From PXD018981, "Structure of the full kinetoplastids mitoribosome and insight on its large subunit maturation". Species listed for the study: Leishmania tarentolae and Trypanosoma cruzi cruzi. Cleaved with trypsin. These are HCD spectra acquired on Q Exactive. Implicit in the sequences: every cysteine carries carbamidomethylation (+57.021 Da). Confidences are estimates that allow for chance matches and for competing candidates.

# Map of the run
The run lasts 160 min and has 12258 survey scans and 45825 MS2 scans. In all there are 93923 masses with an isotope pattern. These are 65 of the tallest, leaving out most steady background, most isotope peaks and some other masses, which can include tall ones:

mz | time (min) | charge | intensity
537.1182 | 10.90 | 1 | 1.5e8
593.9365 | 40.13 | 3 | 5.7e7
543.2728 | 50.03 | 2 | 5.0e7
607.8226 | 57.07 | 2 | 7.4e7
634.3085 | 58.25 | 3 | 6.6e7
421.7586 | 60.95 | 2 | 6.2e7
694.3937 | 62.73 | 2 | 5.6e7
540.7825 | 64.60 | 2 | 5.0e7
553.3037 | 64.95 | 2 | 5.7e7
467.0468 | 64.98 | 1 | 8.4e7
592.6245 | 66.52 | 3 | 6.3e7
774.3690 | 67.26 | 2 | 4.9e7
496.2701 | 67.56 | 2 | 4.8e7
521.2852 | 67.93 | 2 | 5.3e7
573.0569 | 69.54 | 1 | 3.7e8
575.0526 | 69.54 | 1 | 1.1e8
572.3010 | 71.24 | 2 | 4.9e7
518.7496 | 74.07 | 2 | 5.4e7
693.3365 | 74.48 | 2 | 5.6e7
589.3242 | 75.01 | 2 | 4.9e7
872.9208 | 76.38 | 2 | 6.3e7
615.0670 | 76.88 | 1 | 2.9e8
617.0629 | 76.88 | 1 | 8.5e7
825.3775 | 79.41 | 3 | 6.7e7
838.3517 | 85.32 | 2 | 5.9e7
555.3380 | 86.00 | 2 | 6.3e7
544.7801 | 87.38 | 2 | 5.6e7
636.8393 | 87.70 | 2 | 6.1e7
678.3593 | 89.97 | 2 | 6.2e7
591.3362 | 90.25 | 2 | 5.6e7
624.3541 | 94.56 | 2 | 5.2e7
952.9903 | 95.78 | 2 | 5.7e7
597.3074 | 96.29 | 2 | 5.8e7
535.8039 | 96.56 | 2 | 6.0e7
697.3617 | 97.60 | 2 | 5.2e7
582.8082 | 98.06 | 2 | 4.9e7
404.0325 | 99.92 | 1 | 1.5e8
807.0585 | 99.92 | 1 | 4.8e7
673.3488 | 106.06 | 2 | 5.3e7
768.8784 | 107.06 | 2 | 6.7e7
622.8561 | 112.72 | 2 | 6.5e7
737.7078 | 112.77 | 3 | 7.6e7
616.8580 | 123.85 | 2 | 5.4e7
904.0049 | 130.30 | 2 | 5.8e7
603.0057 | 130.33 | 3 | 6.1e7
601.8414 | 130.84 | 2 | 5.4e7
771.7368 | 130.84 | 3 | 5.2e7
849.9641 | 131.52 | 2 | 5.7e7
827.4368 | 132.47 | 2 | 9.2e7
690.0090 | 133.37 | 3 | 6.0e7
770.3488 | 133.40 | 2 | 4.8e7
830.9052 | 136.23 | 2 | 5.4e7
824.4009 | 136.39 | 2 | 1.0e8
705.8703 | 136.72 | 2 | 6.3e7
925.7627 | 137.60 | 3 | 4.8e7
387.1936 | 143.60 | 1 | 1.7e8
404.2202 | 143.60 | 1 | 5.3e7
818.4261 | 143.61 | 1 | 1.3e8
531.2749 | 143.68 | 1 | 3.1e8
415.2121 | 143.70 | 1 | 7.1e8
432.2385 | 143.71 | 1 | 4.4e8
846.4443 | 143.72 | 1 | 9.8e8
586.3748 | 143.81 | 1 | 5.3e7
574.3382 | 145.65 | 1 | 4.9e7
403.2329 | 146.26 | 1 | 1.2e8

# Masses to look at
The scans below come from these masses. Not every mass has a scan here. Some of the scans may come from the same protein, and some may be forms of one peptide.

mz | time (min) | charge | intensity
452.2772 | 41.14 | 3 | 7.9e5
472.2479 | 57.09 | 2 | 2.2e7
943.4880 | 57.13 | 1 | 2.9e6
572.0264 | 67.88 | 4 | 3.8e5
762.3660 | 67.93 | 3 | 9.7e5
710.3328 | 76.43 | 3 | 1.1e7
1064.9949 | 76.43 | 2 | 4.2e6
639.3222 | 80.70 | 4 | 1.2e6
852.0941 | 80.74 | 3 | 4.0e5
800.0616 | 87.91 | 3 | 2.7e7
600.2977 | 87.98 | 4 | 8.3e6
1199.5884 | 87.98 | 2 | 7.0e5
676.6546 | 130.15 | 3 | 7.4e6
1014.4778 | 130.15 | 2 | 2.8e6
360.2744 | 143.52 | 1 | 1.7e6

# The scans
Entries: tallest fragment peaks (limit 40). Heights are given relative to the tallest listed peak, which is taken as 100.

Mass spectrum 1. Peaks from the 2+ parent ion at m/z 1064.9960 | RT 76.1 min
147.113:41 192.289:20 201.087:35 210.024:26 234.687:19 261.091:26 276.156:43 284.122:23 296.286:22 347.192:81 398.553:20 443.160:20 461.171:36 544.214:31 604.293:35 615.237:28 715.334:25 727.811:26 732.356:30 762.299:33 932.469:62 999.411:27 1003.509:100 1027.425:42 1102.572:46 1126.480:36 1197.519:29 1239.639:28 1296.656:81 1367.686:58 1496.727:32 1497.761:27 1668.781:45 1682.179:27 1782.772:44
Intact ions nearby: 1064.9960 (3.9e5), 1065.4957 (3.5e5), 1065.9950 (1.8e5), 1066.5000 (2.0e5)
Identified fragments:
147.113	y1 +K
276.156	y2 +E
347.192	y3 +A
604.293	y6 +AAD
732.356	y7 +Q
932.469	y9 +SL
1003.509	y10 +A
1102.572	y11 +V
1239.639	y12 +H
1296.656	y13 +G
1367.686	y14 +A
1496.727	y15 +E
261.091	b2 +EM
461.171	b4 +AE
762.299	b7 +TAE
1027.425	b10 +AGH
1126.480	b11 +V
1197.519	b12 +A
1782.772	b18
715.334	y7-17
443.160	b4-18
544.214	b5-18
615.237	b6-18
201.087	AE internal
Ranking:
1. EMAETAEAGHVASLQAADAEK (prob. 0.99)
Source protein: Uncharacterized protein (LtaPh_2209500, A0A640KGX4)

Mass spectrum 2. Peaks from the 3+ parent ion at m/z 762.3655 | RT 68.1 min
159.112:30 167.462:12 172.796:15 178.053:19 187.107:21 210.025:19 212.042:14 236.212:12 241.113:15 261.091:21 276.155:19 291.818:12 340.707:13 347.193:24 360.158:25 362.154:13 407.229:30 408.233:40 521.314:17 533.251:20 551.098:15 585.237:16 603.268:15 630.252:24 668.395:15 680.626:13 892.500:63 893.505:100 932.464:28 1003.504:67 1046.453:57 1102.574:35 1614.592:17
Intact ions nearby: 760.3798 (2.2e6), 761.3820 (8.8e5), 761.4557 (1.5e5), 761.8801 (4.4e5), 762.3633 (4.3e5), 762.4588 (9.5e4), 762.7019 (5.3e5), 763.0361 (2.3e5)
Relative to scan 1, the neutral mass is about 156.10 Da heavier. Recurring here: that scan's y2, y3, y9, y10 and y11.
Identified fragments:
276.155	y2 +EK
347.193	y3 +A
533.251	y5 +AD
932.464	y9
1003.504	y10 +A
1102.574	y11 +V
1046.453	b10
Ranking:
1. REMAETAEAGHVASLQAADAEK (prob. 0.90)
Source protein: Uncharacterized protein (LtaPh_2209500, A0A640KGX4)

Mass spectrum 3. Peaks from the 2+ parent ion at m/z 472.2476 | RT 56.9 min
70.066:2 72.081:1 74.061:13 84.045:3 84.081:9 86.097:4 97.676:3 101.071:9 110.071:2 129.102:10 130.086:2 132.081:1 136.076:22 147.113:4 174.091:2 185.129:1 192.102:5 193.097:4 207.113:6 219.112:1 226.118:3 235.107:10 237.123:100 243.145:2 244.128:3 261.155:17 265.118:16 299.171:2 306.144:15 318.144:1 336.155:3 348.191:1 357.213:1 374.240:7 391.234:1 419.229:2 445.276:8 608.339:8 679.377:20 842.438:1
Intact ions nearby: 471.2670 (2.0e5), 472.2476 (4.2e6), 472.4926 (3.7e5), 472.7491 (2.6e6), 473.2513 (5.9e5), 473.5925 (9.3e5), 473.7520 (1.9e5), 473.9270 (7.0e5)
Identified fragments:
147.113	y1 +K
261.155	y2 +N
374.240	y3 +L
445.276	y4 +A
608.339	y5 +Y
679.377	y6 +A
842.438	y7 +Y
265.118	b2 +TY
336.155	b3 +A
129.102	y1-18
130.086	y1-17
243.145	y2-18
244.128	y2-17
357.213	y3-17
318.144	b3-18
74.061	a1
237.123	a2
185.129	AL internal
207.113	YA-28 internal
235.107	YA internal
299.171	ALN internal
306.144	AYA internal
348.191	YAL internal
419.229	AYAL internal
84.081	imm K-17
86.097	imm L/I
136.076	imm Y
Ranking:
1. TYAYALNK (prob. 0.99)
Source protein: Uncharacterized protein (LtaPh_2209500, A0A640KGX4)

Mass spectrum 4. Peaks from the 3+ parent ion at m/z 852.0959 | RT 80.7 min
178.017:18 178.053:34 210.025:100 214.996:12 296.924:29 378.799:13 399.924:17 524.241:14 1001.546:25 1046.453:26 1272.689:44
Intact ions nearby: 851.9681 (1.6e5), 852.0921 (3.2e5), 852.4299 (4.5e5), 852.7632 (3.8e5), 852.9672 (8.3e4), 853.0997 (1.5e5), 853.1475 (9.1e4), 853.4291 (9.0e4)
Identified fragments:
1001.546	y9
1272.689	y12 +ASL
1046.453	b10
Ranking:
1. REMAETAEAGHVASLQAADAEKLR (prob. 0.60)
Source protein: Uncharacterized protein (LtaPh_2209500, A0A640KGX4), if the peptide is right

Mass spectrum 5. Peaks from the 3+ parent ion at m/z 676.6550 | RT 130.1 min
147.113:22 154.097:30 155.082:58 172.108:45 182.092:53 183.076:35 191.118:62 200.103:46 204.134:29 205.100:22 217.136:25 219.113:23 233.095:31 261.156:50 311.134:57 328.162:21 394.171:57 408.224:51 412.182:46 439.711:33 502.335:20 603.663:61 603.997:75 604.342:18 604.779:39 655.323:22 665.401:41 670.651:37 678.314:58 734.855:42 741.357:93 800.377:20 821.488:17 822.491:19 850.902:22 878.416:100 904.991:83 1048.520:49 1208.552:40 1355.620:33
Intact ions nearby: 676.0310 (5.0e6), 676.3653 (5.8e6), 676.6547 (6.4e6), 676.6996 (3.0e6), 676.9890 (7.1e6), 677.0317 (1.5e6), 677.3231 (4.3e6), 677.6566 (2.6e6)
Identified fragments:
147.113	y1 +K
204.134	y2 +G
261.156	y3 +G
408.224	y4 +F
741.357	y7 +GFE
878.416	y8 +H
439.711	y8(2+)
1048.520	y10 +GI
1208.552	y11 +C
604.779	y11(2+)
1355.620	y12 +F
678.314	y12(2+)
734.855	y13(2+) +L
800.377	y14(2+) +M
850.902	y15(2+) +T
200.103	b2 +QA
328.162	b3 +Q
182.092	b2-18
183.076	b2-17
311.134	b3-17
412.182	b4-17
655.323	b6-18
172.108	a2
670.651	p-18(3+)
205.100	TM-28 internal
233.095	TM internal
Ranking:
1. QAQTMLFCGIHGFEFGGK (prob. 0.99)
Source protein: Uncharacterized protein (LtaPh_2209500, A0A640KGX4)

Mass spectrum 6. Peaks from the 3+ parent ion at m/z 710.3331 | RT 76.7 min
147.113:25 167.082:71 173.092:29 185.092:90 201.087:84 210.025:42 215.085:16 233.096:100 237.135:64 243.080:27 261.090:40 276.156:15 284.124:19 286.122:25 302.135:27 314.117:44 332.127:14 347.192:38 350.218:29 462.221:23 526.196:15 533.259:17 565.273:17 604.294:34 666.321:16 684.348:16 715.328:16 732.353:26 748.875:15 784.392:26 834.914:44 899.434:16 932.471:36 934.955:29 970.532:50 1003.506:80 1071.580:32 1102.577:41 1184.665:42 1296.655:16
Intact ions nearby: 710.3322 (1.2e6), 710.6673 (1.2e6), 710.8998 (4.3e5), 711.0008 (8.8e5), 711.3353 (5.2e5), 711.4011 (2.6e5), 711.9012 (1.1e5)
Same neutral mass as scan 1, in a different charge state. The peaks in common include that scan's y2, y3, y6, y7, y9, y10, y11 and y13.
Identified fragments:
147.113	y1 +K
276.156	y2 +E
347.192	y3 +A
462.221	y4 +D
533.259	y5 +A
604.294	y6 +A
732.353	y7 +Q
932.471	y9 +SL
1003.506	y10 +A
1102.577	y11 +V
1296.655	y13 +GH
684.348	y14(2+) +A
748.875	y15(2+) +E
784.392	y16(2+) +A
834.914	y17(2+) +T
899.434	y18(2+) +E
934.955	y19(2+) +A
261.090	b2 +EM
332.127	b3 +A
715.328	y7-17
243.080	b2-18
314.117	b3-18
233.096	a2
173.092	TA internal
201.087	AE internal
284.124	AET-18 internal
302.135	AET internal
Ranking:
1. EMAETAEAGHVASLQAADAEK (prob. 0.99)
Source protein: Uncharacterized protein (LtaPh_2209500, A0A640KGX4)
Probable co-eluting peptide: VHITPQGLVATER (2+), giving b2 237.135, b3 350.218, y9 970.532, y10 1071.580, y11 1184.665

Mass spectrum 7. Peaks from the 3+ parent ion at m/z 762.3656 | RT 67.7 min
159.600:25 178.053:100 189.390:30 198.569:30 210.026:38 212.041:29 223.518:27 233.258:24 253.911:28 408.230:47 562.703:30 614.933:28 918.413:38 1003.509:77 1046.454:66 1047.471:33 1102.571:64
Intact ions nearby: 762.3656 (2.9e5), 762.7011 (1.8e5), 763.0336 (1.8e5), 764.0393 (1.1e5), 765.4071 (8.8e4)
The same precursor as scan 2 and at about the same time. Recurring here: scan 2's b10, y10 and y11.
Identified fragments:
1003.509	y10
1102.571	y11 +V
918.413	b8
1046.454	b10 +AG
Ranking:
1. REMAETAEAGHVASLQAADAEK (prob. 0.60)
Source protein: Uncharacterized protein (LtaPh_2209500, A0A640KGX4), if the peptide is right

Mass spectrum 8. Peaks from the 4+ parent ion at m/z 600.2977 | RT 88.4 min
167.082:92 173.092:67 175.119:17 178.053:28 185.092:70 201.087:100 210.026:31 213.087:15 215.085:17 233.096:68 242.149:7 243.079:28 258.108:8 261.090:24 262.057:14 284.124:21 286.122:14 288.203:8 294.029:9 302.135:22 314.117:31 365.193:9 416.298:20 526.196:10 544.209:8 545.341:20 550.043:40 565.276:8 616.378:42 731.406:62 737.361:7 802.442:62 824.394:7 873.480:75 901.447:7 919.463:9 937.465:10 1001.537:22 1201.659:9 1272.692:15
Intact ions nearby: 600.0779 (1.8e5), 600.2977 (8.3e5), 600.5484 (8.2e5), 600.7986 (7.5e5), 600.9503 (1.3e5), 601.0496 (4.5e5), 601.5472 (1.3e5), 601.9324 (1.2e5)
Against scan 6, this peptide measures about 269.18 Da heavier. The peaks in common include scan 6's b2. Shifted by that mass: that scan's y1 to 416.298 (y3 here), y2 to 545.341 (y4 here), y3 to 616.378 (y5 here), y4 to 731.406 (y6 here), y5 to 802.442 (y7 here).
Identified fragments:
175.119	y1 +R
288.203	y2 +L
416.298	y3 +K
545.341	y4 +E
616.378	y5 +A
731.406	y6 +D
802.442	y7 +A
873.480	y8 +A
1001.537	y9 +Q
1201.659	y11 +SL
1272.692	y12 +A
261.090	b2 +EM
243.079	b2-18
314.117	b3-18
544.209	b5-18
233.096	a2
173.092	TA internal
201.087	AE internal
242.149	LQ internal
258.108	EAG internal
284.124	AET-18 internal
302.135	AET internal
365.193	AGHV internal
Ranking:
1. EMAETAEAGHVASLQAADAEKLR (prob. 0.99)
Source protein: Uncharacterized protein (LtaPh_2209500, A0A640KGX4)

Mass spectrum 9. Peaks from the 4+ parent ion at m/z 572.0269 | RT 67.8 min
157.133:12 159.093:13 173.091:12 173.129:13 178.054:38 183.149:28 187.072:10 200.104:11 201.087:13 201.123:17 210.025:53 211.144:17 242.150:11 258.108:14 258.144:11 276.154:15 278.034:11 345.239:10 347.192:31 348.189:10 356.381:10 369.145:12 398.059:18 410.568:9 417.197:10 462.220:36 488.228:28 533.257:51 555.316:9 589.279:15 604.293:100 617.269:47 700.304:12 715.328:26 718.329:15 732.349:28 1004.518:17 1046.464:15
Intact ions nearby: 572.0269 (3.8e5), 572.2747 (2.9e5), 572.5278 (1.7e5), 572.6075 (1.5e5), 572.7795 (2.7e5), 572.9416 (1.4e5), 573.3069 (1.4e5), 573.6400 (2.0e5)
Same neutral mass as scan 2, in a different charge state and at about the same time. The peaks in common include that scan's b10, y2, y3 and y5.
Identified fragments:
276.154	y2 +EK
347.192	y3 +A
462.220	y4 +D
533.257	y5 +A
604.293	y6 +A
732.349	y7 +Q
417.197	b3 +REM
488.228	b4 +A
617.269	b5 +E
718.329	b6 +T
1046.464	b10
258.144	y2-18
715.328	y7-17
700.304	b6-18
589.279	a5
173.091	TA internal
173.129	SL-28 internal
187.072	AD internal
200.104	QA internal
201.087	AE internal
201.123	SL internal
242.150	LQ internal
258.108	EAG internal
Ranking:
1. REMAETAEAGHVASLQAADAEK (prob. 0.99)
Source protein: Uncharacterized protein (LtaPh_2209500, A0A640KGX4)

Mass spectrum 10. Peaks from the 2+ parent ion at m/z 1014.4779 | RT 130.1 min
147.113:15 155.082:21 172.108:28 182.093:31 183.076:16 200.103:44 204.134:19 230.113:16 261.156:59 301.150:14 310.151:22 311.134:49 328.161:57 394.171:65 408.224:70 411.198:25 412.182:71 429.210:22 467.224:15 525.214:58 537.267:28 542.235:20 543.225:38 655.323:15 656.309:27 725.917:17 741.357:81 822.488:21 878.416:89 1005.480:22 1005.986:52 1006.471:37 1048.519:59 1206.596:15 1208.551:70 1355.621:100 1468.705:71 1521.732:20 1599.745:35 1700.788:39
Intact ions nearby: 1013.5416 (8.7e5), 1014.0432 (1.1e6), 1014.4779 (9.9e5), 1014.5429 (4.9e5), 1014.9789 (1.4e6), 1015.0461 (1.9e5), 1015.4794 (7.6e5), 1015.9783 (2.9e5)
The same neutral mass as scan 5, in a different charge state and at about the same time. Shared peaks include that scan's y2, y3, y4, y7, y8, y10, y11 and y12.
Identified fragments:
147.113	y1 +K
204.134	y2 +G
261.156	y3 +G
408.224	y4 +F
537.267	y5 +E
741.357	y7 +GF
878.416	y8 +H
1048.519	y10 +GI
1208.551	y11 +C
1355.621	y12 +F
1468.705	y13 +L
1599.745	y14 +M
1700.788	y15 +T
200.103	b2 +QA
328.161	b3 +Q
429.210	b4 +T
182.093	b2-18
183.076	b2-17
310.151	b3-18
311.134	b3-17
411.198	b4-18
412.182	b4-17
542.235	b5-18
543.225	b5-17
655.323	b6-18
656.309	b6-17
172.108	a2
1005.480	p-18(2+)
230.113	QT internal
301.150	AQT internal
1005.986	p-18(2+) iso1
Ranking:
1. QAQTMLFCGIHGFEFGGK (prob. 0.99)
Source protein: Uncharacterized protein (LtaPh_2209500, A0A640KGX4)

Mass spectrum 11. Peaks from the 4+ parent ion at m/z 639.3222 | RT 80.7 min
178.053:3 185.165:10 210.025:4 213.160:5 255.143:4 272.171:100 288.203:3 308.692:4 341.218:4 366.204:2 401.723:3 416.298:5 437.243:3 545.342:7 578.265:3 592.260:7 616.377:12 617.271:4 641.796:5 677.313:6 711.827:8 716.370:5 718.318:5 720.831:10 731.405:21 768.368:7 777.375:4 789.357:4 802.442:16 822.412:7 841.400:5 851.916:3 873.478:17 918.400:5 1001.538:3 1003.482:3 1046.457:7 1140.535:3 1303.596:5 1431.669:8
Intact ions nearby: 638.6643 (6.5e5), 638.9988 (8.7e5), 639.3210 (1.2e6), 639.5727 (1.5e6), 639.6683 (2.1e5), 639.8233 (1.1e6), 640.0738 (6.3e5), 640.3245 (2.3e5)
Against scan 8, this peptide measures about 156.10 Da heavier. The peaks in common include scan 8's y2, y3, y4, y5, y6, y7, y8 and y9.
Identified fragments:
288.203	y2 +LR
416.298	y3 +K
545.342	y4 +E
616.377	y5 +A
308.692	y5(2+)
731.405	y6 +D
366.204	y6(2+)
802.442	y7 +A
401.723	y7(2+)
873.478	y8 +A
437.243	y8(2+)
1001.538	y9 +Q
617.271	b5
718.318	b6 +T
789.357	b7 +A
918.400	b8 +E
1046.457	b10 +AG
592.260	b11(2+) +H
641.796	b12(2+) +V
677.313	b13(2+) +A
720.831	b14(2+) +S
777.375	b15(2+) +L
841.400	b16(2+) +Q
711.827	b14-18(2+)
768.368	b15-18(2+)
Ranking:
1. REMAETAEAGHVASLQAADAEKLR (prob. 0.99)
Source protein: Uncharacterized protein (LtaPh_2209500, A0A640KGX4)

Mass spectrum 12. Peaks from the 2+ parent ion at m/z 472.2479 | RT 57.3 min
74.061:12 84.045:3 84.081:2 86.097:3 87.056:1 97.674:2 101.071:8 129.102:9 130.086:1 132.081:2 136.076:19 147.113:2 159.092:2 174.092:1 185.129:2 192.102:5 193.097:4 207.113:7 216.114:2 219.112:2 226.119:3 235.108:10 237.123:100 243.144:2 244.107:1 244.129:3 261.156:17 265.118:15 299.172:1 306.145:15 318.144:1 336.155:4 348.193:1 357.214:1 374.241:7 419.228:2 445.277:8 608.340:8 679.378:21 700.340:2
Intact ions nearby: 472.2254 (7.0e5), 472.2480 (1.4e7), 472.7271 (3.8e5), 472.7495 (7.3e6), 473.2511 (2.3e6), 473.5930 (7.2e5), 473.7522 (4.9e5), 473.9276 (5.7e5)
Same precursor as scan 3 and at about the same time. Shared peaks include scan 3's b2, b3, y1, y2, y3, y4, y5 and y6.
Identified fragments:
147.113	y1 +K
261.156	y2 +N
374.241	y3 +L
445.277	y4 +A
608.340	y5 +Y
679.378	y6 +A
265.118	b2 +TY
336.155	b3 +A
129.102	y1-18
130.086	y1-17
243.144	y2-18
244.129	y2-17
357.214	y3-17
318.144	b3-18
74.061	a1
237.123	a2
185.129	AL internal
207.113	YA-28 internal
235.108	YA internal
299.172	ALN internal
306.145	AYA internal
348.193	YAL internal
419.228	AYAL internal
84.081	imm K-17
86.097	imm L/I
87.056	imm N
136.076	imm Y
Ranking:
1. TYAYALNK (prob. 0.99)
Source protein: Uncharacterized protein (LtaPh_2209500, A0A640KGX4)

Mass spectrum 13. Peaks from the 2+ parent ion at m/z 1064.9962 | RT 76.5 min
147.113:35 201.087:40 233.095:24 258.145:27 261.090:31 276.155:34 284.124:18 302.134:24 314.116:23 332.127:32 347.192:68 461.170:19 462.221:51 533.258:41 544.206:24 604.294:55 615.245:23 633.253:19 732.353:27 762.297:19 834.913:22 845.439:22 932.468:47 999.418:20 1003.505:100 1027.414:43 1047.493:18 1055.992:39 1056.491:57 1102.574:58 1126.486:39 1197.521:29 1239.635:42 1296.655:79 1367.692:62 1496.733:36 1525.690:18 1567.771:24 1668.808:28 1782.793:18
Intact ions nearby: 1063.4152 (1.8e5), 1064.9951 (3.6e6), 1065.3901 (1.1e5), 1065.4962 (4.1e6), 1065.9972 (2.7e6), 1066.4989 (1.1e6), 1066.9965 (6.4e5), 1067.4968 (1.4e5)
Same neutral mass as scan 6, in a different charge state and at about the same time. Shared peaks include that scan's y5, y6, y7, y9, y10, y11, y13 and y17(2+).
Identified fragments:
147.113	y1 +K
276.155	y2 +E
347.192	y3 +A
462.221	y4 +D
533.258	y5 +A
604.294	y6 +A
732.353	y7 +Q
845.439	y8 +L
932.468	y9 +S
1003.505	y10 +A
1102.574	y11 +V
1239.635	y12 +H
1296.655	y13 +G
1367.692	y14 +A
1496.733	y15 +E
1567.771	y16 +A
1668.808	y17 +T
834.913	y17(2+)
261.090	b2 +EM
332.127	b3 +A
461.170	b4 +E
633.253	b6 +TA
762.297	b7 +E
1027.414	b10 +AGH
1126.486	b11 +V
1197.521	b12 +A
1525.690	b15 +SLQ
1782.793	b18 +AAD
258.145	y2-18
314.116	b3-18
544.206	b5-18
615.245	b6-18
233.095	a2
999.418	a10
1055.992	p-18(2+)
201.087	AE internal
284.124	AET-18 internal
302.134	AET internal
1056.491	p-18(2+) iso1
Ranking:
1. EMAETAEAGHVASLQAADAEK (prob. 0.99)
Source protein: Uncharacterized protein (LtaPh_2209500, A0A640KGX4)

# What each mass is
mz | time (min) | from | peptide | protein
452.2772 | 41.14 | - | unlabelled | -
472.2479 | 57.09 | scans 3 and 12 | TYAYALNK | Uncharacterized protein (A0A640KGX4)
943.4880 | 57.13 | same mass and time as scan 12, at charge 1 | TYAYALNK | Uncharacterized protein (A0A640KGX4)
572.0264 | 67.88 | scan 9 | REMAETAEAGHVASLQAADAEK | Uncharacterized protein (A0A640KGX4)
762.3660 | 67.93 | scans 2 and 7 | REMAETAEAGHVASLQAADAEK | Uncharacterized protein (A0A640KGX4)
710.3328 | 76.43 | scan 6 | EMAETAEAGHVASLQAADAEK | Uncharacterized protein (A0A640KGX4)
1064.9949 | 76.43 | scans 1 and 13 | EMAETAEAGHVASLQAADAEK | Uncharacterized protein (A0A640KGX4)
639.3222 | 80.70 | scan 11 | REMAETAEAGHVASLQAADAEKLR | Uncharacterized protein (A0A640KGX4)
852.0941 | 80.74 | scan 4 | REMAETAEAGHVASLQAADAEKLR (uncertain) | Uncharacterized protein (A0A640KGX4), if the peptide is right
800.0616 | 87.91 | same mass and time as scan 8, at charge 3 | EMAETAEAGHVASLQAADAEKLR | Uncharacterized protein (A0A640KGX4)
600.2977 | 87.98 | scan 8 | EMAETAEAGHVASLQAADAEKLR | Uncharacterized protein (A0A640KGX4)
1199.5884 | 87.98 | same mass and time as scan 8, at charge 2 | EMAETAEAGHVASLQAADAEKLR | Uncharacterized protein (A0A640KGX4)
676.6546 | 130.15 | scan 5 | QAQTMLFCGIHGFEFGGK | Uncharacterized protein (A0A640KGX4)
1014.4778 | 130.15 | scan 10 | QAQTMLFCGIHGFEFGGK | Uncharacterized protein (A0A640KGX4)
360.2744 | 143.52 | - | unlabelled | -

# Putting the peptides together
- Scans 1, 2, 3, 5, 6, 8, 9, 10, 11, 12 and 13: 6 peptides of Uncharacterized protein (LtaPh_2209500, A0A640KGX4). These scans cover residues 1109-1126, 1130-1137 and 1140-1163 of its 1214 residues. Scans 4 and 7 may belong here too.